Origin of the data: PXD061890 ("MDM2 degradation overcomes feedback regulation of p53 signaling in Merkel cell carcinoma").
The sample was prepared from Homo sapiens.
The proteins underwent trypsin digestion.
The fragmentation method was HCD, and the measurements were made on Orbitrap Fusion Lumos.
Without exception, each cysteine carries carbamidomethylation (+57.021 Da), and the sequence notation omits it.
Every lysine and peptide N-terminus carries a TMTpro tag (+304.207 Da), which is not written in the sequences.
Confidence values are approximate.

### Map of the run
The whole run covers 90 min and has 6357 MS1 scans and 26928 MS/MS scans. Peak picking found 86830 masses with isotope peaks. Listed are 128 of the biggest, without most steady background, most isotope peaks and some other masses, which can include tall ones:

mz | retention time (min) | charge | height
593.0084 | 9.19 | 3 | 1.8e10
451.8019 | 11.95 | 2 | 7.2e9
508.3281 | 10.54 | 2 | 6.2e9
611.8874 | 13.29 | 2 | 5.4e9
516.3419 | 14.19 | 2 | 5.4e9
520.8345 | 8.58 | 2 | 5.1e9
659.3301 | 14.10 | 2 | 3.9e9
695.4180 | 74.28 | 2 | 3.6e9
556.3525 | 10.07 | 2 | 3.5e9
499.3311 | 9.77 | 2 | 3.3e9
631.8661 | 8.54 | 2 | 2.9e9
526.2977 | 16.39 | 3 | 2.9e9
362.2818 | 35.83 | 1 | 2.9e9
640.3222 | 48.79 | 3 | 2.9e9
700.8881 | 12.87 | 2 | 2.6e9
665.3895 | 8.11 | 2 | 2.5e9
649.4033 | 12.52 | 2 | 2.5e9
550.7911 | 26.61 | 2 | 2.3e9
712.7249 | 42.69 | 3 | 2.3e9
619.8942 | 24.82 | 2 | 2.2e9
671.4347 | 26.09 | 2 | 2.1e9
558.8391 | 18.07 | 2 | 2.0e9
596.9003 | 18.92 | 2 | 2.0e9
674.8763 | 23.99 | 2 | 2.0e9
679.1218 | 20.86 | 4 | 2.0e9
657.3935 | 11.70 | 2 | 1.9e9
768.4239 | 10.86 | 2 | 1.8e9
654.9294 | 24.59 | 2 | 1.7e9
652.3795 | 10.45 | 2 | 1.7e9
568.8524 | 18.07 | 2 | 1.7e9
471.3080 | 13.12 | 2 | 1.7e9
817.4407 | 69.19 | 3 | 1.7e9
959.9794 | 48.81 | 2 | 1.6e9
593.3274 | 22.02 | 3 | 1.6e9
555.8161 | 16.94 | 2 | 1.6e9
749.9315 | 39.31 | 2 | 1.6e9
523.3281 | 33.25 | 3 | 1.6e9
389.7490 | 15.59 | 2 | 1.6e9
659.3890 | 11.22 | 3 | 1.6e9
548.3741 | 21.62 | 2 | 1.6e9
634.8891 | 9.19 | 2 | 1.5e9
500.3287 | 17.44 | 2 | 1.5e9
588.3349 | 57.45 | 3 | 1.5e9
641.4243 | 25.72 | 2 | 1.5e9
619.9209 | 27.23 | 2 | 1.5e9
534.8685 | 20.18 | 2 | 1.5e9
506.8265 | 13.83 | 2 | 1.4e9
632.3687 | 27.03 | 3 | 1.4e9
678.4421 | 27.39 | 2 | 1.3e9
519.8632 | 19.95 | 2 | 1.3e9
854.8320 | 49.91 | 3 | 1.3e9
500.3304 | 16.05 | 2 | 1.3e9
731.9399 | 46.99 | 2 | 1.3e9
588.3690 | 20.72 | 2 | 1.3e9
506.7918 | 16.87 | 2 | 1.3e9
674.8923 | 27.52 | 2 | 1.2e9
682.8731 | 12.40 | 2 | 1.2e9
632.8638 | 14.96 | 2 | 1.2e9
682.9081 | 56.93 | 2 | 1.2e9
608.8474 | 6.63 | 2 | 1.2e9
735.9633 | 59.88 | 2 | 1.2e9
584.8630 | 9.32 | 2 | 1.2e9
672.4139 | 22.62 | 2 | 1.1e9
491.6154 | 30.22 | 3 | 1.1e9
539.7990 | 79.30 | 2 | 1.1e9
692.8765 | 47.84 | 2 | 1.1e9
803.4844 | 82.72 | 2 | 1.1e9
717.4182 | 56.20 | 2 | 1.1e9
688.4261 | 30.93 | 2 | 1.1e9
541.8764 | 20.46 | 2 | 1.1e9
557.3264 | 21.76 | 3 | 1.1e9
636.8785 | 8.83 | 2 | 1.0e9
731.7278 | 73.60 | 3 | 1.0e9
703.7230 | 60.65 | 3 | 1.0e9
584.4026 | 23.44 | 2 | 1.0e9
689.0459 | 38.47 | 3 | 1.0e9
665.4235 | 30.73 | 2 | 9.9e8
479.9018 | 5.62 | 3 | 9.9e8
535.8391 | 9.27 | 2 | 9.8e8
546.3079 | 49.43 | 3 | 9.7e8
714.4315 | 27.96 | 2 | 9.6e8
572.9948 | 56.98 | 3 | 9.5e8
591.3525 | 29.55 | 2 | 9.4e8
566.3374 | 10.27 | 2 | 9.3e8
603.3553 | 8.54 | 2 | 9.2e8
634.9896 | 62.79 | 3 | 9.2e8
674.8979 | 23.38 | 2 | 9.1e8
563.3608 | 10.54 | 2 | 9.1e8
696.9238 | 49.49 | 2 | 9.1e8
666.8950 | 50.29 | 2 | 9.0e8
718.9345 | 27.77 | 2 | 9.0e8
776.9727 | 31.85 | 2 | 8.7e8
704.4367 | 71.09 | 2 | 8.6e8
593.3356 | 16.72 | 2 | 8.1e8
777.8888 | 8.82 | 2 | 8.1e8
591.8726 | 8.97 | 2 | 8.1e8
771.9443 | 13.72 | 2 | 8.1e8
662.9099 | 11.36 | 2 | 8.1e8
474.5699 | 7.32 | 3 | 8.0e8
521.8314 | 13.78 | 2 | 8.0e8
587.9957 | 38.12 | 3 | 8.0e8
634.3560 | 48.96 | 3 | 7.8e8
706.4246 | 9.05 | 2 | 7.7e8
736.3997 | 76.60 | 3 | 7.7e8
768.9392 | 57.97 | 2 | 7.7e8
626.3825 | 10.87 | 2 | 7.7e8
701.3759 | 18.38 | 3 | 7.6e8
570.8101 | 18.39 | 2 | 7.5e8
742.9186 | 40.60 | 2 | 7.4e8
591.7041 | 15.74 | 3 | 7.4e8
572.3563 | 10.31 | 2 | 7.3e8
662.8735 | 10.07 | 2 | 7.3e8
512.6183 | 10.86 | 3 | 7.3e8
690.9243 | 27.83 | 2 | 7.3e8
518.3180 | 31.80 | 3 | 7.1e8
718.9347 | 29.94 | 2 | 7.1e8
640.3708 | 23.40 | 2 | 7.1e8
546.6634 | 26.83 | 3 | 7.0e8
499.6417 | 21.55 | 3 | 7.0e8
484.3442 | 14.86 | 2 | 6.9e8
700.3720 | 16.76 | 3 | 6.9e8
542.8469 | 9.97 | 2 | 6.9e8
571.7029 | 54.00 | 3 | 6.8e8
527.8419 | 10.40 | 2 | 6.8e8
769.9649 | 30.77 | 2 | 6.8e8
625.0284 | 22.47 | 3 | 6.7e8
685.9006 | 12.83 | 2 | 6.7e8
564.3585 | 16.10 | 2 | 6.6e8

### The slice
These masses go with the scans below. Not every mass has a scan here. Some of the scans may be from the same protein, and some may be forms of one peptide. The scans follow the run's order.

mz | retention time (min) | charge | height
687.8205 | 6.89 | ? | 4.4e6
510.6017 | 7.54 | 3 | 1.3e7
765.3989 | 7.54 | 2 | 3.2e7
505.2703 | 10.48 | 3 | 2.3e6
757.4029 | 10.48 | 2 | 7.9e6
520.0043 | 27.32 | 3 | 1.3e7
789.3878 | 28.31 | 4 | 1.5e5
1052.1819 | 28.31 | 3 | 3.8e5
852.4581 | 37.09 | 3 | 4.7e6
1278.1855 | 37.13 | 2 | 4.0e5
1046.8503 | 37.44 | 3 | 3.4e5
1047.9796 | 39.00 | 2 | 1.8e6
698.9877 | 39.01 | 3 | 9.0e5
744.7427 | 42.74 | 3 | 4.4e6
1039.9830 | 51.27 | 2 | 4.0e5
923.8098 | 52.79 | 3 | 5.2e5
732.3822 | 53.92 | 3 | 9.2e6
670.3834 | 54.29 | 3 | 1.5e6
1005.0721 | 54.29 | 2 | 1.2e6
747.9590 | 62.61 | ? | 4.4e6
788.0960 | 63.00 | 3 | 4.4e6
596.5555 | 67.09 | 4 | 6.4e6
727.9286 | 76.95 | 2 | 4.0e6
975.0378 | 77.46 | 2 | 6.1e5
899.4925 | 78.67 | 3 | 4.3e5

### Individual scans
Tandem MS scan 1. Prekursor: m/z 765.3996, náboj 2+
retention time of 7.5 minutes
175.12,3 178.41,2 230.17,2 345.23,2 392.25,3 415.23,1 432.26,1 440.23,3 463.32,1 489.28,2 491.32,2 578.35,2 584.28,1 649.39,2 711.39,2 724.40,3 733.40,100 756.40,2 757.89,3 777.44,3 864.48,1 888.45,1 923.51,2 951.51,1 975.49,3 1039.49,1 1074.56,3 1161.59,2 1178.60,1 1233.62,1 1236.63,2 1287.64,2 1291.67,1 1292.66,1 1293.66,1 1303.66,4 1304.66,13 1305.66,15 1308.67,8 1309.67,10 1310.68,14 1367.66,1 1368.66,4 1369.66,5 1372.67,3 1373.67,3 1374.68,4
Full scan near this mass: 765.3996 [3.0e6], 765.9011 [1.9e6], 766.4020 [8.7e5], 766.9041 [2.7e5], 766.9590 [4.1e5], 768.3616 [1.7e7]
Peptide candidates:
* SVSAQSSM[+15.9949]SGIR (probable)
Source protein: Diphosphoinositol polyphosphate phosphohydrolase 1 (NUDT3, O95989)
Fragment matches: 175.12 [y1] | 345.23 [y3] | 392.25 [b1] | 415.23 [y4-NH3] | 432.26 [y4] | 463.32 [a2] | 491.32 [b2] | 578.35 [b3] | 649.39 [b4] | 733.40 [prec-CH4SO 2+] | 756.40 [prec-H2O 2+] | 777.44 [b5] | 864.48 [b6] | 888.45 [y9-CH4SO] | 923.51 [a7] | 951.51 [b7] | 975.49 [y10-CH4SO] | 1039.49 [y10] | 1074.56 [y11-CH4SO] | 1178.60 [b10-CH4SO]

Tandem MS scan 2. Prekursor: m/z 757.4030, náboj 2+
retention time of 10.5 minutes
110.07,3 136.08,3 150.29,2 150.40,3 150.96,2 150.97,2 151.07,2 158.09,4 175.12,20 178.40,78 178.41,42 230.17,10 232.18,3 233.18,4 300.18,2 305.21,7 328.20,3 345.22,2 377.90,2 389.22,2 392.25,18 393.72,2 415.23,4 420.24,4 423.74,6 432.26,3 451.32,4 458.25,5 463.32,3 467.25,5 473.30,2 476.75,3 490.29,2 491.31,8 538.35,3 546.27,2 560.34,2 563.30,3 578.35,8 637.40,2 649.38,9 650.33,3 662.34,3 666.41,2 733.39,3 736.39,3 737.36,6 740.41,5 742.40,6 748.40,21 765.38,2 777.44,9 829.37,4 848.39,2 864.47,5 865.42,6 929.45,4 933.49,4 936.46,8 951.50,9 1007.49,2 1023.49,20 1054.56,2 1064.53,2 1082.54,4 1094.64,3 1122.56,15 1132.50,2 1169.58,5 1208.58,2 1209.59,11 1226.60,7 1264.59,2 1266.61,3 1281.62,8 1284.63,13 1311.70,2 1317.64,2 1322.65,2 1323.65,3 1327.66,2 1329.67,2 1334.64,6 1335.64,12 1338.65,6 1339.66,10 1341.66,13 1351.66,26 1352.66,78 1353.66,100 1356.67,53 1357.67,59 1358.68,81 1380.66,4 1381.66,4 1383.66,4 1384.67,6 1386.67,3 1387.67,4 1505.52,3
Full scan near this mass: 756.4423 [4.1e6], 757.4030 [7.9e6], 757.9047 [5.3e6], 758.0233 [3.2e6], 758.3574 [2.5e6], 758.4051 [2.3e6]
Relative to scan 1, the neutral mass is about 15.99 Da lighter. Shared peaks include that scan's b3, b4, b5, b6, b7, y1, y3 and y4. Moved by the same mass: that scan's y10 to 1023.49.
Peptide candidates:
* SVSAQSSMSGIR (secure)
Source protein: Diphosphoinositol polyphosphate phosphohydrolase 1 (NUDT3, O95989)
Fragment matches: 158.09 [y1-NH3] | 175.12 [y1] | 305.21 [cleaved tag] | 328.20 [y3-NH3] | 345.22 [y3] | 392.25 [b1] | 415.23 [y4-NH3] | 432.26 [y4] | 463.32 [a2] | 473.30 [b2-H2O] | 491.31 [b2] | 546.27 [y5-NH3] | 560.34 [b3-H2O] | 563.30 [y5] | 578.35 [b3] | 649.38 [b4] | 650.33 [y6] | 737.36 [y7] | 748.40 [prec-H2O 2+] | 777.44 [b5] | 848.39 [y8-NH3] | 864.47 [b6] | 865.42 [y8] | 933.49 [b7-H2O] | 936.46 [y9] | 951.50 [b7] | 1023.49 [y10] | 1064.53 [b8-H2O] | 1082.54 [b8] | 1122.56 [y11] | 1169.58 [b9] | 1208.58 [b10-H2O] | 1226.60 [b10] | 1322.65 [b11-NH3] | 1323.65 [b11-NH3 M+1]

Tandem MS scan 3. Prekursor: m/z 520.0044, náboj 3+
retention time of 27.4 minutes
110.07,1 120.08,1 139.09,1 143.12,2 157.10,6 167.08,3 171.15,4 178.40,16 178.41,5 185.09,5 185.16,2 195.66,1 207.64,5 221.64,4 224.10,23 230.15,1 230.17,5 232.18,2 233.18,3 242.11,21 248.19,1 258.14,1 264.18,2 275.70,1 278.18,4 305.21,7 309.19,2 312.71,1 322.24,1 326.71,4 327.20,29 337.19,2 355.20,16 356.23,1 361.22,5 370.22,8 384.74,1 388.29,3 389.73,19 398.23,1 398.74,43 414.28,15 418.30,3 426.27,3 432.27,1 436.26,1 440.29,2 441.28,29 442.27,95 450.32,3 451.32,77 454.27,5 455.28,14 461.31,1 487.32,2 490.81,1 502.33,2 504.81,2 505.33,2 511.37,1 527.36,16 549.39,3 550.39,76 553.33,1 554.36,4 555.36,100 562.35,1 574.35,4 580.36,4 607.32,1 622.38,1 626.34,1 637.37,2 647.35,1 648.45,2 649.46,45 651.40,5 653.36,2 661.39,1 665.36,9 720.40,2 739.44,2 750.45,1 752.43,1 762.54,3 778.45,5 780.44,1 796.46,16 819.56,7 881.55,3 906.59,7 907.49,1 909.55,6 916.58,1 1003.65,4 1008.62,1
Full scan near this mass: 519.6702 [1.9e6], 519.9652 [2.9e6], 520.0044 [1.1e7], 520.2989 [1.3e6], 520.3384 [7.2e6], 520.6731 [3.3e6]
Peptide candidates:
* HIPSGIVVK (secure)
Source protein: Mitochondrial translation release factor in rescue (MTRFR, Q9H3J6)
Fragment matches: 110.07 [H immonium] | 157.10 [internal PS-CO] | 167.08 [internal PS-H2O] | 185.09 [internal PS] | 221.64 [b1 2+] | 224.10 [internal PSG-H2O] | 242.11 [internal PSG] | 258.14 [internal SGI] | 275.70 [y2 2+] | 278.18 [b2 2+] | 305.21 [cleaved tag] | 326.71 [b3 2+] | 355.20 [internal IPSG] | 361.22 [b4-H2O 2+] | 370.22 [b4 2+] | 389.73 [b5-H2O 2+] | 398.74 [b5 2+] | 414.28 [a1] | 442.27 [b1] | 451.32 [y1] | 454.27 [internal PSGIV] | 455.28 [b6 2+] | 502.33 [y7 2+] | 504.81 [b7 2+] | 527.36 [a2] | 550.39 [y2] | 553.33 [internal PSGIVV] | 555.36 [b2] | 649.46 [y3] | 739.44 [b4] | 762.54 [y4] | 778.45 [b5-H2O] | 796.46 [b5] | 819.56 [y5] | 881.55 [a6] | 906.59 [y6] | 909.55 [b6] | 1003.65 [y7] | 1008.62 [b7]

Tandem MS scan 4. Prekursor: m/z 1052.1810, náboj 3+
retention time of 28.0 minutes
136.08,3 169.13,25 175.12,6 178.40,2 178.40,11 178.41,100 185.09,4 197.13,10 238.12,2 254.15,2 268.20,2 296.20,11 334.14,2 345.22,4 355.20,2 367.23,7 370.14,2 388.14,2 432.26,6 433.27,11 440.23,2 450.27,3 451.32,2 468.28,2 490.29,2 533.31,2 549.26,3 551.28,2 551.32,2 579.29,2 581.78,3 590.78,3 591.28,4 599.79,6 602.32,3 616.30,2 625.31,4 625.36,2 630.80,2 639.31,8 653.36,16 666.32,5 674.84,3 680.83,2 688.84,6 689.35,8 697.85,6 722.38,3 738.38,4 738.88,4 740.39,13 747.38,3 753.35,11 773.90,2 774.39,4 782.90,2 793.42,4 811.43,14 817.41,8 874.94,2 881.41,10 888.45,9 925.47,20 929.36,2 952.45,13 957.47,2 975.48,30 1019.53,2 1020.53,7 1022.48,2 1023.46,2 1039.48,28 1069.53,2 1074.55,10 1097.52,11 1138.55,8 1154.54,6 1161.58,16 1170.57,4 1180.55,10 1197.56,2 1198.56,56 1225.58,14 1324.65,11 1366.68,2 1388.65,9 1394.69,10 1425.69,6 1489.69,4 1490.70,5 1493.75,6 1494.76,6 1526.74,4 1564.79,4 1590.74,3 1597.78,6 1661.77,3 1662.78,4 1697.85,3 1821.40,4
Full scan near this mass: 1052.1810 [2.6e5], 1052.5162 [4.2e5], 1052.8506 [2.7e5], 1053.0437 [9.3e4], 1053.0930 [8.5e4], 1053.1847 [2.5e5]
Compared with scan 1, the neutral mass is about 1624.74 Da heavier. Recurring here: that scan's y1, y3, y4 and y10.
Peptide candidates:
* QGYSANN[+0.9840]GTPVVATTYSVSAQSSM[+15.9949]SGIR (secure)
Source protein: Diphosphoinositol polyphosphate phosphohydrolase 1 (NUDT3, O95989)
Fragment matches: 136.08 [Y immonium] | 169.13 [internal PV-CO] | 175.12 [y1] | 197.13 [internal PV] | 296.20 [internal PVV] | 345.22 [y3] | 355.20 [internal GTPV] | 367.23 [internal PVVA] | 388.14 [internal SANN[+0.9840]] | 432.26 [y4] | 433.27 [b1] | 468.28 [internal PVVAT] | 490.29 [b2] | 579.29 [y5] | 602.32 [y6-CH4SO] | 625.36 [a3] | 653.36 [b3] | 666.32 [y6] | 689.35 [y7-CH4SO] | 722.38 [b4-H2O] | 740.39 [b4] | 753.35 [y7] | 793.42 [b5-H2O] | 811.43 [b5] | 817.41 [y8-CH4SO] | 881.41 [y8] | 888.45 [y9-CH4SO] | 925.47 [b6] | 952.45 [y9] | 975.48 [y10-CH4SO] | 1022.48 [b7-H2O] | 1023.46 [b7-NH3] | 1039.48 [y10] | 1069.53 [a8] | 1074.55 [y11-CH4SO] | 1097.52 [b8] | 1138.55 [y11] | 1161.58 [y12-CH4SO] | 1170.57 [a9] | 1180.55 [b9-H2O] | 1198.56 [b9] | 1225.58 [y12] | 1324.65 [y13-CH4SO] | 1388.65 [y13] | 1394.69 [b11] | 1425.69 [y14-CH4SO] | 1489.69 [y14] | 1490.70 [y14 M+1] | 1493.75 [b12] | 1494.76 [b12 M+1] | 1526.74 [y15-CH4SO] | 1564.79 [b13] | 1590.74 [y15] | 1597.78 [y16-CH4SO] | 1661.77 [y16] | 1662.78 [y16 M+1]

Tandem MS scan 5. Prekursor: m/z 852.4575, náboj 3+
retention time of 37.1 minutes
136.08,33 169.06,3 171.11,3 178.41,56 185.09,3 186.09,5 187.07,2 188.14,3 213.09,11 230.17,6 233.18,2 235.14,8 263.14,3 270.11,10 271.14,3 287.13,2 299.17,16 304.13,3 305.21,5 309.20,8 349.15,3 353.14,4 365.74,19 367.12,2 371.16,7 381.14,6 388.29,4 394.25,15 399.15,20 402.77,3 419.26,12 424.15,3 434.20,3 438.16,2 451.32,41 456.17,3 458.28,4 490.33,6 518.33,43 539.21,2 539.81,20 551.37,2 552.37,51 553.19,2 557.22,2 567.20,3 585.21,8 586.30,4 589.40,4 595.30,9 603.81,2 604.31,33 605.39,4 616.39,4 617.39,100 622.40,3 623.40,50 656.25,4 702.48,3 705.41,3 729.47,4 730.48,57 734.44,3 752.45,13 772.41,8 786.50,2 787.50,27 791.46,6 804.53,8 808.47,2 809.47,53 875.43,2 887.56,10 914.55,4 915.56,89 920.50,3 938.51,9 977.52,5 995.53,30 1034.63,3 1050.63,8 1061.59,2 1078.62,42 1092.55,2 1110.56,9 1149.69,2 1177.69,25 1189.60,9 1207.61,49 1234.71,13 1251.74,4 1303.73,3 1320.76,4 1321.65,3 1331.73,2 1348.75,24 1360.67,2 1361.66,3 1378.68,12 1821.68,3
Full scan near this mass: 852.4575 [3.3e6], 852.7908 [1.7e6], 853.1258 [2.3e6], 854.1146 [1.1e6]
Peptide candidates:
* NVVLGQYVGNPDGEGEATK (secure)
Source protein: Glucose-6-phosphate 1-dehydrogenase (G6PD, P11413)
Fragment matches: 136.08 [Y immonium] | 169.06 [internal GE-H2O] | 171.11 [internal LG] | 185.09 [internal PD-CO] | 186.09 [internal GQ] | 187.07 [internal GE] | 213.09 [internal PD] | 235.14 [internal YV-CO] | 263.14 [internal YV] | 270.11 [internal PDG] | 271.14 [internal VGN] | 299.17 [internal LGQ] | 305.21 [cleaved tag] | 349.15 [internal GQY] | 399.15 [internal PDGE] | 419.26 [b1] | 434.20 [internal YVGN] | 451.32 [y1] | 456.17 [internal PDGEG] | 490.33 [a2] | 518.33 [b2] | 552.37 [y2] | 585.21 [internal PDGEGE] | 589.40 [a3] | 595.30 [y9-H2O 2+] | 604.31 [y9 2+] | 605.39 [y3-H2O] | 617.39 [b3] | 623.40 [y3] | 702.48 [a4] | 730.48 [b4] | 734.44 [y4-H2O] | 752.45 [y4] | 787.50 [b5] | 791.46 [y5-H2O] | 809.47 [y5] | 887.56 [a6] | 915.56 [b6] | 920.50 [y6-H2O] | 938.51 [y6] | 977.52 [y7-H2O] | 995.53 [y7] | 1050.63 [a7] | 1061.59 [b7-NH3] | 1078.62 [b7] | 1092.55 [y8-H2O] | 1110.56 [y8] | 1149.69 [a8] | 1177.69 [b8] | 1189.60 [y9-H2O] | 1207.61 [y9] | 1234.71 [b9] | 1320.76 [a10] | 1321.65 [y10] | 1331.73 [b10-NH3] | 1348.75 [b10] | 1360.67 [y11-H2O] | 1361.66 [y11-NH3] | 1378.68 [y11]

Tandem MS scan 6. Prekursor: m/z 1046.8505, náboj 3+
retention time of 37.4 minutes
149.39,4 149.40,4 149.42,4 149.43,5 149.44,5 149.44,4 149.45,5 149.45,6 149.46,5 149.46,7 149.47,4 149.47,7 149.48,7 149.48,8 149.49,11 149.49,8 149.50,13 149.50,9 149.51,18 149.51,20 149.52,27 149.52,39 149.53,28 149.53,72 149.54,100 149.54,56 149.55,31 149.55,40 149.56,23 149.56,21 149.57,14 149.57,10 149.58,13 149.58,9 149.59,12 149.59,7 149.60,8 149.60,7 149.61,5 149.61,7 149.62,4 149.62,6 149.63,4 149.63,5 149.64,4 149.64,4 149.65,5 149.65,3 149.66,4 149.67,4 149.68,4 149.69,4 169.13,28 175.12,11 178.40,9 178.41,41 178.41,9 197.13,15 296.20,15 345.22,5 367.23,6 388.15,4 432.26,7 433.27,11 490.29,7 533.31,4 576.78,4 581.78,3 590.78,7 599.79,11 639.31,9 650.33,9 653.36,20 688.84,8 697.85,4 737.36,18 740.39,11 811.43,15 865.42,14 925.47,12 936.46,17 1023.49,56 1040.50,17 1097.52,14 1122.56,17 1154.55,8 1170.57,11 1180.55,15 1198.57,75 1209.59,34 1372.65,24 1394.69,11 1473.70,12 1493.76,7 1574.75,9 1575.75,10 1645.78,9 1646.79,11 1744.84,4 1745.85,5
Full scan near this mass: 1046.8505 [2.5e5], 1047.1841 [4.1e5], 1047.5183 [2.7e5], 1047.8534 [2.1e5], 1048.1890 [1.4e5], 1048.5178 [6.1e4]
Compared with scan 4, the neutral mass is about 15.99 Da lighter. The peaks in common include scan 4's b6, b8, b9, b11, b12, y1, y3 and y4. Moved by the same mass: that scan's y6 to 650.33, y7 to 737.36, y8 to 865.42, y9 to 936.46, y10 to 1023.49.
Peptide candidates:
* QGYSANN[+0.9840]GTPVVATTYSVSAQSSMSGIR (secure)
Source protein: Diphosphoinositol polyphosphate phosphohydrolase 1 (NUDT3, O95989)
Fragment matches: 175.12 [y1] | 296.20 [internal PVV] | 345.22 [y3] | 367.23 [internal PVVA] | 388.15 [internal SANN[+0.9840]] | 432.26 [y4] | 433.27 [b1] | 490.29 [b2] | 650.33 [y6] | 653.36 [b3] | 737.36 [y7] | 740.39 [b4] | 811.43 [b5] | 865.42 [y8] | 925.47 [b6] | 936.46 [y9] | 1023.49 [y10] | 1040.50 [b7] | 1097.52 [b8] | 1122.56 [y11] | 1170.57 [a9] | 1180.55 [b9-H2O] | 1198.57 [b9] | 1209.59 [y12] | 1372.65 [y13] | 1394.69 [b11] | 1473.70 [y14] | 1493.76 [b12] | 1574.75 [y15] | 1575.75 [y15 M+1] | 1645.78 [y16] | 1646.79 [y16 M+1] | 1744.84 [y17] | 1745.85 [y17 M+1]

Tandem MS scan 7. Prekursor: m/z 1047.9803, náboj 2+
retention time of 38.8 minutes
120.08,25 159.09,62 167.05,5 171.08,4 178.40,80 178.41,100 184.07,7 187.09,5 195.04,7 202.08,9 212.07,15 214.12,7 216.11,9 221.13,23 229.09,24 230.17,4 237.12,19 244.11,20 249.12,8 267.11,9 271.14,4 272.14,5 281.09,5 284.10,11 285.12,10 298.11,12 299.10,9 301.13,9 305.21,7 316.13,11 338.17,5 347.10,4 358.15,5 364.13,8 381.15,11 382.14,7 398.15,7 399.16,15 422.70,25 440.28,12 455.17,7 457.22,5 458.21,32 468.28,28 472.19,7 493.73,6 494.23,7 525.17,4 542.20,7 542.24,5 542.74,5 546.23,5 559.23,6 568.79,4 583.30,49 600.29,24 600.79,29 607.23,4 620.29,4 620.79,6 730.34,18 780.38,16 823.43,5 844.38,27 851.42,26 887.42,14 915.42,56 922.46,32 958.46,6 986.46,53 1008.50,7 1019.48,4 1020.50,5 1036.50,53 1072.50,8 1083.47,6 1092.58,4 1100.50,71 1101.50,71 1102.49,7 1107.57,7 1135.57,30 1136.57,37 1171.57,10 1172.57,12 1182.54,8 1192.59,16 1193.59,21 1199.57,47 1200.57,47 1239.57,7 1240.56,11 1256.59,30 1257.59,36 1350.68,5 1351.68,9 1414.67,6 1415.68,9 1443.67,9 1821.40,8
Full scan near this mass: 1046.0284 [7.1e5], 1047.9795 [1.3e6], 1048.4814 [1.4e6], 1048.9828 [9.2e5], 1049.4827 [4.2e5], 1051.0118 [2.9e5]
Peptide candidates:
* YDM[+15.9949]NAANVGWNNSTFA (secure)
Source protein: Macrophage migration inhibitory factor (MIF, P14174)
Fragment matches: 120.08 [F immonium] | 159.09 [W immonium] | 237.12 [y2] | 271.14 [internal NVG] | 298.11 [internal NNS-H2O] | 305.21 [cleaved tag] | 316.13 [internal NNS] | 338.17 [y3] | 358.15 [internal GWN] | 440.28 [a1] | 457.22 [internal NVGW] | 468.28 [b1] | 472.19 [internal GWNN] | 583.30 [b2] | 730.34 [b3] | 780.38 [b4-CH4SO] | 844.38 [b4] | 851.42 [b5-CH4SO] | 887.42 [a5] | 915.42 [b5] | 922.46 [b6-CH4SO] | 958.46 [a6] | 986.46 [b6] | 1036.50 [b7-CH4SO] | 1072.50 [a7] | 1083.47 [b7-NH3] | 1100.50 [b7] | 1101.50 [b7 M+1] | 1135.57 [b8-CH4SO] | 1136.57 [b8-CH4SO M+1] | 1171.57 [a8] | 1172.57 [a8 M+1] | 1182.54 [b8-NH3] | 1192.59 [b9-CH4SO] | 1193.59 [b9-CH4SO M+1] | 1199.57 [b8] | 1200.57 [b8 M+1] | 1239.57 [b9-NH3] | 1256.59 [b9] | 1257.59 [b9 M+1]

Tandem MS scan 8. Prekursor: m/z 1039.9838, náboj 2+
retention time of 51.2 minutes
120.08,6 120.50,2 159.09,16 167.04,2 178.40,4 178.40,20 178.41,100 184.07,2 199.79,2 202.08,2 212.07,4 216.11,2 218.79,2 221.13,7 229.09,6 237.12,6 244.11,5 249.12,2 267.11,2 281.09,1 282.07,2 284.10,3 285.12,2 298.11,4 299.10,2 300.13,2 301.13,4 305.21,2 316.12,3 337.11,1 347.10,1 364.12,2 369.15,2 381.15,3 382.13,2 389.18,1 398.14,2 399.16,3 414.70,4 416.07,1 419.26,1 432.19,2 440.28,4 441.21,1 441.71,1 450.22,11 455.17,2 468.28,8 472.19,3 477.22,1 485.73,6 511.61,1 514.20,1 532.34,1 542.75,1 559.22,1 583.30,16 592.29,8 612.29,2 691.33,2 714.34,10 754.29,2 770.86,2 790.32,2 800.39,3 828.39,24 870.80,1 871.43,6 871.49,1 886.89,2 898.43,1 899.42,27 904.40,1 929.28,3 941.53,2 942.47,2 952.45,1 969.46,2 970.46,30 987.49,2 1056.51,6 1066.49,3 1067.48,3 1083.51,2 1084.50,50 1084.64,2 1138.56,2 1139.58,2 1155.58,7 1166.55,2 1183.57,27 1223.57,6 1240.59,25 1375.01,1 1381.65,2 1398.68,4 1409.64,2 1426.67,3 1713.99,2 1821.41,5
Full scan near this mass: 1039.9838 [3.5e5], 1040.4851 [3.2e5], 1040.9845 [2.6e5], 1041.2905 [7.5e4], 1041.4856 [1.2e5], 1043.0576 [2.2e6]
Against scan 7, this peptide measures about 15.99 Da lighter. The peaks in common include scan 7's b1, b2 and y2. Moved by the same mass: scan 7's b3 to 714.34, b4 to 828.39, b5 to 899.42, b6 to 970.46, b7 to 1084.50.
Peptide candidates:
* YDMNAANVGWNNSTFA (secure)
Source protein: Macrophage migration inhibitory factor (MIF, P14174)
Fragment matches: 120.08 [F immonium] | 159.09 [W immonium] | 184.07 [internal NS-H2O] | 202.08 [internal NS] | 216.11 [internal GW-CO] | 221.13 [internal TF-CO] | 229.09 [internal NN] | 237.12 [y2] | 244.11 [internal GW] | 249.12 [internal TF] | 298.11 [internal NNS-H2O] | 301.13 [internal WN] | 305.21 [cleaved tag] | 316.12 [internal NNS] | 440.28 [a1] | 468.28 [b1] | 472.19 [internal GWNN] | 583.30 [b2] | 714.34 [b3] | 800.39 [a4] | 828.39 [b4] | 871.43 [a5] | 899.42 [b5] | 942.47 [a6] | 952.45 [b6-H2O] | 970.46 [b6] | 1056.51 [a7] | 1066.49 [b7-H2O] | 1067.48 [b7-NH3] | 1084.50 [b7] | 1155.58 [a8] | 1166.55 [b8-NH3] | 1183.57 [b8] | 1223.57 [b9-NH3] | 1240.59 [b9] | 1398.68 [a10] | 1409.64 [b10-NH3] | 1426.67 [b10]

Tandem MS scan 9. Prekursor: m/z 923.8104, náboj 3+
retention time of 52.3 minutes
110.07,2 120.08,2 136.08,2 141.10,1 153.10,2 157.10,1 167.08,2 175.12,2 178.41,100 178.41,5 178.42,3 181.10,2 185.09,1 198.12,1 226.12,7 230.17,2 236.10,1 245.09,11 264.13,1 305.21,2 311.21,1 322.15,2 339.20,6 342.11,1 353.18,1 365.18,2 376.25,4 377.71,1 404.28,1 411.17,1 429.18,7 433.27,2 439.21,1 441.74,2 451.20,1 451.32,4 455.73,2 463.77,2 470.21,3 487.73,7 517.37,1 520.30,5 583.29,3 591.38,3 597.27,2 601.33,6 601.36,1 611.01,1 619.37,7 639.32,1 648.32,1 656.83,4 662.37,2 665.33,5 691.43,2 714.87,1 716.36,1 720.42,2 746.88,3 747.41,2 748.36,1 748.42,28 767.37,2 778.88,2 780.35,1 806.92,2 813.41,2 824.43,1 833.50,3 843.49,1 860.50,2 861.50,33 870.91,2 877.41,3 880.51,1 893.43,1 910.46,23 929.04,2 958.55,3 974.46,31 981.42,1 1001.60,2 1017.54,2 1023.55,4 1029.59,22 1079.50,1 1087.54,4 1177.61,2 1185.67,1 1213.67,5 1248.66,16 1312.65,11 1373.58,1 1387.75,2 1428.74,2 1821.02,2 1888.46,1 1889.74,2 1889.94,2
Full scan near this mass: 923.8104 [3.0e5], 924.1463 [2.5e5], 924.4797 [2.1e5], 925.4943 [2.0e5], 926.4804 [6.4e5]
Peptide candidates:
* AGSVELPAPSPM[+15.9949]PQLPPDTLEM[+15.9949]R (secure)
Source protein: Ribonuclease P protein subunit p25-like protein (RPP25L, Q8N5L8)
Fragment matches: 175.12 [y1] | 305.21 [cleaved tag] | 322.15 [y2] | 339.20 [internal PQL] | 353.18 [internal PAPS] | 376.25 [b1] | 429.18 [internal PSPM[+15.9949]] | 433.27 [b2] | 439.21 [y7 2+] | 451.20 [y3] | 455.73 [y8-CH4SO 2+] | 470.21 [internal PM[+15.9949]PQ] | 487.73 [y8 2+] | 520.30 [b3] | 583.29 [internal PM[+15.9949]PQL] | 591.38 [a4] | 597.27 [internal PAPSPM[+15.9949]] | 601.33 [y5-CH4SO] | 601.36 [b4-H2O] | 619.37 [b4] | 648.32 [y11-NH3 2+] | 656.83 [y11 2+] | 665.33 [y5] | 716.36 [y6-CH4SO] | 720.42 [a5] | 746.88 [y13-CH4SO 2+] | 748.42 [b5] | 778.88 [y13 2+] | 780.35 [y6] | 813.41 [y7-CH4SO] | 833.50 [a6] | 843.49 [b6-H2O] | 861.50 [b6] | 870.91 [y15 2+] | 877.41 [y7] | 910.46 [y8-CH4SO] | 958.55 [b7] | 974.46 [y8] | 1001.60 [a8] | 1023.55 [y9-CH4SO] | 1029.59 [b8] | 1087.54 [y9] | 1185.67 [a10] | 1213.67 [b10] | 1248.66 [y11-CH4SO] | 1312.65 [y11]

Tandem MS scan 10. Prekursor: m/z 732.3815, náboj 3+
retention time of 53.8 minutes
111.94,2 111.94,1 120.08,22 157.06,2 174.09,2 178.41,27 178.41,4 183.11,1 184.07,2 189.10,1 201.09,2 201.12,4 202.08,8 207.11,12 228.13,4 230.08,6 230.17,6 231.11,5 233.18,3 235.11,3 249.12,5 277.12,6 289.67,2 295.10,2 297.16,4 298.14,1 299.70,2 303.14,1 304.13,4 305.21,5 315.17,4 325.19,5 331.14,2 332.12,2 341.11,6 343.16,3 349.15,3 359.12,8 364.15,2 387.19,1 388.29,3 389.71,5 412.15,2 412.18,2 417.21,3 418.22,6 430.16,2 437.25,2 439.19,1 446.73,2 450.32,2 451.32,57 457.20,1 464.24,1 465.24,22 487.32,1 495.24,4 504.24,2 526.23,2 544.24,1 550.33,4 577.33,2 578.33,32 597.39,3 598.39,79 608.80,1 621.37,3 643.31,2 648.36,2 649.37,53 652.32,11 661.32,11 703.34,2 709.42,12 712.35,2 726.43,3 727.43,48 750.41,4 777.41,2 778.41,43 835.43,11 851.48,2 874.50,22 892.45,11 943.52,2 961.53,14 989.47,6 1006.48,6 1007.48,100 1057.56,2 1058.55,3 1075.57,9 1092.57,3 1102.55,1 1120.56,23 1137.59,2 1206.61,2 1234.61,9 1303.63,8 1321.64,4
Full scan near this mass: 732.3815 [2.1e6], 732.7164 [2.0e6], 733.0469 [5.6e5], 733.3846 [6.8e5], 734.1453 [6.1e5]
Peptide candidates:
* CLAEGGDLNSFEFK (secure)
Source protein: Protein lin-9 homolog (LIN9, Q5TKA1)
Fragment matches: 120.08 [F immonium] | 174.09 [internal NS-CO] | 184.07 [internal NS-H2O] | 201.09 [internal AE] | 202.08 [internal NS] | 207.11 [internal SF-CO] | 228.13 [internal LN] | 230.08 [internal GGD] | 235.11 [internal SF] | 249.12 [internal FE-CO] | 277.12 [internal FE] | 297.16 [internal LNS-H2O] | 299.70 [y2 2+] | 305.21 [cleaved tag] | 315.17 [internal LNS] | 331.14 [internal NSF-H2O] | 343.16 [internal DLN] | 349.15 [internal NSF] | 359.12 [internal EGGD] | 364.15 [internal SFE] | 437.25 [a1] | 451.32 [y1] | 465.24 [b1] | 550.33 [a2] | 578.33 [b2] | 598.39 [y2] | 621.37 [a3] | 649.37 [b3] | 709.42 [y3-H2O] | 727.43 [y3] | 750.41 [a4] | 778.41 [b4] | 835.43 [b5] | 874.50 [y4] | 892.45 [b6] | 943.52 [y5-H2O] | 961.53 [y5] | 989.47 [b7-H2O] | 1007.48 [b7] | 1057.56 [y6-H2O] | 1058.55 [y6-NH3] | 1075.57 [y6] | 1092.57 [a8] | 1102.55 [b8-H2O] | 1120.56 [b8] | 1206.61 [a9] | 1234.61 [b9] | 1303.63 [b10-H2O] | 1321.64 [b10]

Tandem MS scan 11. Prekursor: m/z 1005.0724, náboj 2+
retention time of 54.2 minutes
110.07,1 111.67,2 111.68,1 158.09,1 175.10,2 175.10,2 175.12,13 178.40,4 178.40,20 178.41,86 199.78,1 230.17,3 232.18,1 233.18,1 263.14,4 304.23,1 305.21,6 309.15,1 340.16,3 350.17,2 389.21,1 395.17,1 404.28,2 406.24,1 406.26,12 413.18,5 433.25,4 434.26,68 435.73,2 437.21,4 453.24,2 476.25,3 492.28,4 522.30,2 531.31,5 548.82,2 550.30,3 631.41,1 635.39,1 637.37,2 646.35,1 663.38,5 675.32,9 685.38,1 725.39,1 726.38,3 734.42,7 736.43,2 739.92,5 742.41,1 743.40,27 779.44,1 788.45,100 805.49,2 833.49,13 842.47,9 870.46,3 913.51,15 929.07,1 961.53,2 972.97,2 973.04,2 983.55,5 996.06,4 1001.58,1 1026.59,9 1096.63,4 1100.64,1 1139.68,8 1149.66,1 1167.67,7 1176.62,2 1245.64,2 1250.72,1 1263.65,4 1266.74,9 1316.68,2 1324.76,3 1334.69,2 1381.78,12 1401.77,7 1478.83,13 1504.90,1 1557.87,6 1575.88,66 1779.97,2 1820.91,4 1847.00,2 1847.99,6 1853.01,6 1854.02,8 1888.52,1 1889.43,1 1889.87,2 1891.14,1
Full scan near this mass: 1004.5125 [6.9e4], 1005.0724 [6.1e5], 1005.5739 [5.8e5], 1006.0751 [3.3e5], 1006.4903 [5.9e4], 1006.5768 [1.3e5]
Peptide candidates:
* EPPGGQLLAVPAVSVDR (secure)
Source protein: CDK2-associated and cullin domain-containing protein 1 (CACUL1, Q86Y37)
Fragment matches: 158.09 [y1-NH3] | 175.12 [y1] | 305.21 [cleaved tag] | 309.15 [internal PPGG] | 340.16 [internal PGGQ] | 389.21 [y3] | 406.26 [a1] | 434.26 [b1] | 437.21 [internal PPGGQ] | 453.24 [internal PGGQL] | 476.25 [y4] | 531.31 [b2] | 550.30 [internal PPGGQL] | 646.35 [y6] | 685.38 [b4] | 725.39 [y7-H2O] | 726.38 [y7-NH3] | 739.92 [y15 2+] | 742.41 [b5] | 743.40 [y7] | 779.44 [y16-H2O 2+] | 788.45 [y16 2+] | 842.47 [y8] | 870.46 [b6] | 913.51 [y9] | 983.55 [b7] | 996.06 [prec-H2O 2+] | 1026.59 [y10] | 1096.63 [b8] | 1139.68 [y11] | 1149.66 [b9-H2O] | 1167.67 [b9] | 1250.72 [y12-NH3] | 1266.74 [b10] | 1324.76 [y13] | 1381.78 [y14] | 1478.83 [y15] | 1557.87 [y16-H2O] | 1575.88 [y16]

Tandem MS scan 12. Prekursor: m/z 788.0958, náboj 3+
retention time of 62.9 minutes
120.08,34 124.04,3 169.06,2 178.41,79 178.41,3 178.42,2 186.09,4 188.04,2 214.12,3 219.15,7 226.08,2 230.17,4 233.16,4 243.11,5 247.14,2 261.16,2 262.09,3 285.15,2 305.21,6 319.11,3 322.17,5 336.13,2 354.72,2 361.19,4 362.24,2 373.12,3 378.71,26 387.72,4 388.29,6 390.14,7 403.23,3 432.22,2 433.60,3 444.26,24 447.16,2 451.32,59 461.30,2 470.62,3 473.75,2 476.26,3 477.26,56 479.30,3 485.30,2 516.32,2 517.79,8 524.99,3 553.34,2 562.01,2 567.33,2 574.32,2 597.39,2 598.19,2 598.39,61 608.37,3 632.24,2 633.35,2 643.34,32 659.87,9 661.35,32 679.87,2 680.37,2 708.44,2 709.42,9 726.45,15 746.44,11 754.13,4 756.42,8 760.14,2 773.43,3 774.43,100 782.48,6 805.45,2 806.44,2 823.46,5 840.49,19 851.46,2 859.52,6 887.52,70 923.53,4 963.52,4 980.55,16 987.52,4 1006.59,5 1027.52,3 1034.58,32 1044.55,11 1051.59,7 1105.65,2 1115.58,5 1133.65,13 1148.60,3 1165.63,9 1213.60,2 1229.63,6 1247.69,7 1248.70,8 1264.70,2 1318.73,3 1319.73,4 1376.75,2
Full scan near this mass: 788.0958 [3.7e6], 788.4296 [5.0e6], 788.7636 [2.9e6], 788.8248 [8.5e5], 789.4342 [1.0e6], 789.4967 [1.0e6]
Peptide candidates:
* GDPSLLFVNAGM[+15.9949]NQFK (secure)
Source protein: Alanine--tRNA ligase, mitochondrial (AARS2, Q5JTZ9)
Fragment matches: 120.08 [F immonium] | 186.09 [internal NA] | 214.12 [internal VN] | 219.15 [internal FV-CO] | 233.16 [internal LF-CO] | 243.11 [internal NQ] | 247.14 [internal FV] | 261.16 [internal LF] | 262.09 [internal M[+15.9949]N] | 285.15 [internal VNA] | 305.21 [cleaved tag] | 319.11 [internal GM[+15.9949]N] | 361.19 [internal FVN] | 362.24 [b1] | 390.14 [internal M[+15.9949]NQ] | 432.22 [internal FVNA] | 447.16 [internal GM[+15.9949]NQ] | 451.32 [y1] | 477.26 [b2] | 574.32 [b3] | 598.39 [y2] | 633.35 [a4] | 643.34 [b4-H2O] | 661.35 [b4] | 708.44 [y3-H2O] | 709.42 [y3-NH3] | 726.45 [y3] | 746.44 [a5] | 756.42 [b5-H2O] | 774.43 [b5] | 823.46 [y4-NH3] | 840.49 [y4] | 859.52 [a6] | 887.52 [b6] | 923.53 [y5-CH4SO] | 980.55 [y6-CH4SO] | 987.52 [y5] | 1006.59 [a7] | 1027.52 [y6-NH3] | 1034.58 [b7] | 1044.55 [y6] | 1051.59 [y7-CH4SO] | 1105.65 [a8] | 1115.58 [y7] | 1133.65 [b8] | 1165.63 [y8-CH4SO] | 1229.63 [y8] | 1247.69 [b9] | 1248.70 [b9 M+1] | 1264.70 [y9-CH4SO] | 1318.73 [b10] | 1319.73 [b10 M+1]

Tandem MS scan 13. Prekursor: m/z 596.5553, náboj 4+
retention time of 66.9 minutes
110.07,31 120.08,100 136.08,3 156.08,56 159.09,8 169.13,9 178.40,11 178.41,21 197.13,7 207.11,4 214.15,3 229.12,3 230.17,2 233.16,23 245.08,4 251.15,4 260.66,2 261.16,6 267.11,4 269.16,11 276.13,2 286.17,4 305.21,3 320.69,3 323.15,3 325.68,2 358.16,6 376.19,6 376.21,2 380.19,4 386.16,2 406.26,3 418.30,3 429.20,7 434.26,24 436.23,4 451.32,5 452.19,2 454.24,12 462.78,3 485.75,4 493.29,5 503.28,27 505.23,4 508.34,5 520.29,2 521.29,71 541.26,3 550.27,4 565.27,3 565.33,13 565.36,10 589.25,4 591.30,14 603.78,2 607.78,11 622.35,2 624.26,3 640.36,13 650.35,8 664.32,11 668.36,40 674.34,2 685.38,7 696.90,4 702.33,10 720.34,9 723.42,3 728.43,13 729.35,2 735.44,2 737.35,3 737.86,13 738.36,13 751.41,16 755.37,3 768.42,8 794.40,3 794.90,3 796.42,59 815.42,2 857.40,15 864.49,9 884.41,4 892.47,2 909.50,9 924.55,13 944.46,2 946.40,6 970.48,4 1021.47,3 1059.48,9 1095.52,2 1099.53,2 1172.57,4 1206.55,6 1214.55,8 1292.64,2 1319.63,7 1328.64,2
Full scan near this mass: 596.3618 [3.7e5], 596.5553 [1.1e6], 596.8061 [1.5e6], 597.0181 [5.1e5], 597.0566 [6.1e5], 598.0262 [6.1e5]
Peptide candidates:
* ESFQIFLDELHEHGQLH (secure)
Source protein: Pre-mRNA-processing factor 40 homolog A (PRPF40A, O75400)
Fragment matches: 110.07 [H immonium] | 120.08 [F immonium] | 156.08 [y1] | 229.12 [internal LD] | 233.16 [internal IF-CO] | 245.08 [internal DE] | 251.15 [y2-H2O] | 261.16 [internal IF] | 267.11 [internal HE] | 269.16 [y2] | 276.13 [internal FQ] | 305.21 [cleaved tag] | 323.15 [internal HGQ] | 358.16 [internal LDE] | 376.19 [internal FLD] | 380.19 [y3-NH3] | 406.26 [a1] | 429.20 [y7 2+] | 434.26 [b1] | 436.23 [y4-H2O] | 452.19 [internal EHGQ] | 454.24 [y4] | 485.75 [y8 2+] | 493.29 [a2] | 503.28 [b2-H2O] | 505.23 [internal FLDE] | 521.29 [b2] | 541.26 [y9-H2O 2+] | 550.27 [y9 2+] | 591.30 [y5] | 607.78 [y10 2+] | 640.36 [a3] | 650.35 [b3-H2O] | 664.32 [y11 2+] | 668.36 [b3] | 702.33 [y6-H2O] | 720.34 [y6] | 737.86 [y12 2+] | 738.36 [y12 2+ M+1] | 768.42 [a4] | 794.40 [y13 2+] | 794.90 [y13 2+ M+1] | 796.42 [b4] | 857.40 [y7] | 892.47 [b5-NH3] | 909.50 [b5] | 970.48 [y8] | 1099.53 [y9] | 1214.55 [y10]

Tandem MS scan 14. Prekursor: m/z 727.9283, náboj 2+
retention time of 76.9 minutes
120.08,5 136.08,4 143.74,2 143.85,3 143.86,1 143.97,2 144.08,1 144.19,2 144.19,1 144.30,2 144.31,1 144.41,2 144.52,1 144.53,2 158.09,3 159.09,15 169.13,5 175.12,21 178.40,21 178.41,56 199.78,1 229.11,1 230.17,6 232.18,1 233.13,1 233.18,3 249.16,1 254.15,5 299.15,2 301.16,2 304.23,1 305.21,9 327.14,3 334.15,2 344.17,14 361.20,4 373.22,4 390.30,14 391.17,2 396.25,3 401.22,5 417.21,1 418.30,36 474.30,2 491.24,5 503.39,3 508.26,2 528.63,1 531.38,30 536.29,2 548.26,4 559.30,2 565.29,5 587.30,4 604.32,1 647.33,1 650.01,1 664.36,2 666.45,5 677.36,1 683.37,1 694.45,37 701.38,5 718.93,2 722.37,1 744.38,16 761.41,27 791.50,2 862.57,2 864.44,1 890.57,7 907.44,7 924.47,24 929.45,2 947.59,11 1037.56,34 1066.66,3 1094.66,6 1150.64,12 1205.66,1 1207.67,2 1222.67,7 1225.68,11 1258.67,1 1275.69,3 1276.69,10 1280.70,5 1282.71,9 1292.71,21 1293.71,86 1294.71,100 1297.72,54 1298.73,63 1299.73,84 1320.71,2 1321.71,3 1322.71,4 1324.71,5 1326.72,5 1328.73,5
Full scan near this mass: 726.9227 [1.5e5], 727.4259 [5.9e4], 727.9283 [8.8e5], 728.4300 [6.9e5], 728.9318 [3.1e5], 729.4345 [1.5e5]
Peptide candidates:
* LIYPVGFWR (secure)
Source protein: Endonuclease III-like protein 1 (NTHL1, P78549)
Fragment matches: 120.08 [F immonium] | 136.08 [Y immonium] | 158.09 [y1-NH3] | 159.09 [W immonium] | 175.12 [y1] | 254.15 [internal PVG] | 305.21 [cleaved tag] | 344.17 [y2-NH3] | 361.20 [y2] | 390.30 [a1] | 391.17 [internal GFW] | 401.22 [internal PVGF] | 417.21 [internal YPVG] | 418.30 [b1] | 491.24 [y3-NH3] | 503.39 [a2] | 508.26 [y3] | 531.38 [b2] | 548.26 [y4-NH3] | 565.29 [y4] | 587.30 [internal PVGFW] | 647.33 [y5-NH3] | 664.36 [y5] | 666.45 [a3] | 694.45 [b3] | 718.93 [prec-H2O 2+] | 744.38 [y6-NH3] | 761.41 [y6] | 791.50 [b4] | 862.57 [a5] | 890.57 [b5] | 907.44 [y7-NH3] | 924.47 [y7] | 947.59 [b6] | 1037.56 [y8] | 1066.66 [a7] | 1094.66 [b7]

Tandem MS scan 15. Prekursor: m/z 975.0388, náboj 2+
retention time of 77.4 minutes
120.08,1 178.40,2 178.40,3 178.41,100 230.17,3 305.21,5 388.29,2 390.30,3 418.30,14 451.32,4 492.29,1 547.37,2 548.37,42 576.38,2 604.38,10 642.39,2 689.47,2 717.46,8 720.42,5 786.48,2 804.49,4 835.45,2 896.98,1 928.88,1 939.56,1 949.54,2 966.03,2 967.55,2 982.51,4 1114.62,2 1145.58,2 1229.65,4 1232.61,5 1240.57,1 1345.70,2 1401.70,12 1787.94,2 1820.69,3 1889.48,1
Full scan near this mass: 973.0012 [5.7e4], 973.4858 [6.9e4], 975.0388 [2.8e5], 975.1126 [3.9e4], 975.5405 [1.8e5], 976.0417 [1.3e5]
Peptide candidates:
* LWISYFDGDPK (secure)
Source protein: Alanine--tRNA ligase, mitochondrial (AARS2, Q5JTZ9)
Fragment matches: 120.08 [F immonium] | 305.21 [cleaved tag] | 390.30 [a1] | 418.30 [b1] | 451.32 [y1] | 548.37 [y2] | 576.38 [a2] | 604.38 [b2] | 689.47 [a3] | 717.46 [b3] | 720.42 [y4] | 786.48 [b4-H2O] | 804.49 [b4] | 835.45 [y5] | 939.56 [a5] | 949.54 [b5-H2O] | 966.03 [prec-H2O 2+] | 967.55 [b5] | 982.51 [y6] | 1114.62 [b6] | 1145.58 [y7] | 1229.65 [b7] | 1232.61 [y8] | 1345.70 [y9] | 1401.70 [b9]

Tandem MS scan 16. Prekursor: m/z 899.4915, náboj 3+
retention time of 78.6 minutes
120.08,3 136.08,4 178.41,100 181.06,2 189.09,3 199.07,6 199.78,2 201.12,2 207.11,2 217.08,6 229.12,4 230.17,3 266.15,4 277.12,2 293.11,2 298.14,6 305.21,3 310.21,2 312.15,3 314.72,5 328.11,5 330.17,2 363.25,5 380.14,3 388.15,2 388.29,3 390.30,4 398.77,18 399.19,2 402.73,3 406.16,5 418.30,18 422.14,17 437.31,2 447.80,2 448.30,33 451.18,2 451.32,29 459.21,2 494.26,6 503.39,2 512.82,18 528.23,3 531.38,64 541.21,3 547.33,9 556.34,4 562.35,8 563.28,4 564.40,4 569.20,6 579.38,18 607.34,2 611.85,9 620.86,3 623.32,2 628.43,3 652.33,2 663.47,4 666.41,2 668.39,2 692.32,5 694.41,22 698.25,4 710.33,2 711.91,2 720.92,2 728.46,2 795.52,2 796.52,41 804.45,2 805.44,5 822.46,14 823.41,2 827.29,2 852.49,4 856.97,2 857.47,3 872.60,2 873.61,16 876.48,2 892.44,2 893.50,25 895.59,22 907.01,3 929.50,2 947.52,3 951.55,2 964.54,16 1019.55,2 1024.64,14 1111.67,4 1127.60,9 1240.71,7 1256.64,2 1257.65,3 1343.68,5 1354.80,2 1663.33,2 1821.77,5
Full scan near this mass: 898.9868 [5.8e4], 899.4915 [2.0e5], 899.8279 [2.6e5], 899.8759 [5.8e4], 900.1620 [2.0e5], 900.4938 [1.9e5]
Peptide candidates:
* ILPPAVESELSEYAAQDQK (secure)
Source protein: CDK2-associated and cullin domain-containing protein 1 (CACUL1, Q86Y37)
Fragment matches: 136.08 [Y immonium] | 189.09 [internal ES-CO] | 199.07 [internal ES-H2O] | 201.12 [internal LS] | 217.08 [internal ES] | 229.12 [internal VE] | 266.15 [internal PPA] | 293.11 [internal EY] | 305.21 [cleaved tag] | 312.15 [internal SEL-H2O] | 330.17 [internal SEL] | 380.14 [internal SEY] | 390.30 [a1] | 402.73 [y4-H2O 2+] | 418.30 [b1] | 451.18 [internal SEYA] | 451.32 [y1] | 459.21 [internal ESEL] | 494.26 [internal PPAVE] | 503.39 [a2] | 531.38 [b2] | 562.35 [y2-NH3] | 579.38 [y2] | 628.43 [b3] | 694.41 [y3] | 796.52 [b5] | 804.45 [y4-H2O] | 805.44 [y4-NH3] | 822.46 [y4] | 876.48 [y5-NH3] | 892.44 [y13-H2O 2+] | 893.50 [y5] | 895.59 [b6] | 964.54 [y6] | 1024.64 [b7] | 1111.67 [b8] | 1127.60 [y7] | 1240.71 [b9] | 1256.64 [y8] | 1257.65 [y8 M+1] | 1343.68 [y9]

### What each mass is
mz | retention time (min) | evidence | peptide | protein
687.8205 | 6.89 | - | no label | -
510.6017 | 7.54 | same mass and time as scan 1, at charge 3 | SVSAQSSM[+15.9949]SGIR | NUDT3
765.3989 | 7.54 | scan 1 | SVSAQSSM[+15.9949]SGIR | NUDT3
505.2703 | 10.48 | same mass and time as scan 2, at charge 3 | SVSAQSSMSGIR | NUDT3
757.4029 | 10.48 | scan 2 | SVSAQSSMSGIR | NUDT3
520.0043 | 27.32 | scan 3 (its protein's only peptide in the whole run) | HIPSGIVVK | MTRFR (rests on one peptide)
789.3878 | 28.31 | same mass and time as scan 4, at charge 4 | QGYSANN[+0.9840]GTPVVATTYSVSAQSSM[+15.9949]SGIR | NUDT3
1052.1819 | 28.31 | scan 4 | QGYSANN[+0.9840]GTPVVATTYSVSAQSSM[+15.9949]SGIR | NUDT3
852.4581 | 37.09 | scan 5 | NVVLGQYVGNPDGEGEATK | G6PD
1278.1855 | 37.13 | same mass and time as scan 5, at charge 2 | NVVLGQYVGNPDGEGEATK | G6PD
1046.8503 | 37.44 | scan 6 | QGYSANN[+0.9840]GTPVVATTYSVSAQSSMSGIR | NUDT3
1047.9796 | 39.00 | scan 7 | YDM[+15.9949]NAANVGWNNSTFA | MIF
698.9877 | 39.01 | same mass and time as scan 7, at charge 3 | YDM[+15.9949]NAANVGWNNSTFA | MIF
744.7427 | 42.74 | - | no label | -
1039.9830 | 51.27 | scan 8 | YDMNAANVGWNNSTFA | MIF
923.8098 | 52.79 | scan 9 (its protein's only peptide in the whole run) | AGSVELPAPSPM[+15.9949]PQLPPDTLEM[+15.9949]R | RPP25L (rests on one peptide)
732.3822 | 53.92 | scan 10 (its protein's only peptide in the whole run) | CLAEGGDLNSFEFK | LIN9 (rests on one peptide)
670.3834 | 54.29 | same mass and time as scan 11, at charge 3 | EPPGGQLLAVPAVSVDR | CACUL1
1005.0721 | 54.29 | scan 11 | EPPGGQLLAVPAVSVDR | CACUL1
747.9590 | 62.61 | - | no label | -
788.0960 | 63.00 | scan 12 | GDPSLLFVNAGM[+15.9949]NQFK | AARS2
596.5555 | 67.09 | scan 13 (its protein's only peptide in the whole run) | ESFQIFLDELHEHGQLH | PRPF40A (rests on one peptide)
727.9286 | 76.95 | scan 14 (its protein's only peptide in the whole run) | LIYPVGFWR | NTHL1 (rests on one peptide)
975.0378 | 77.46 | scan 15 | LWISYFDGDPK | AARS2
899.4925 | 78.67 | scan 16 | ILPPAVESELSEYAAQDQK | CACUL1

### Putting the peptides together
- Scans 1, 2, 4 and 6: 2 peptides of Diphosphoinositol polyphosphate phosphohydrolase 1 (NUDT3, O95989). These scans cover residues 145-172 of its 172 residues.
- Scans 11 and 16: 2 peptides of CDK2-associated and cullin domain-containing protein 1 (CACUL1, Q86Y37). These scans cover residues 51-67 and 312-330 of its 369 residues.
- Scans 12 and 15: 2 peptides of Alanine--tRNA ligase, mitochondrial (AARS2, Q5JTZ9). These scans cover residues 68-83 and 167-177 of its 985 residues.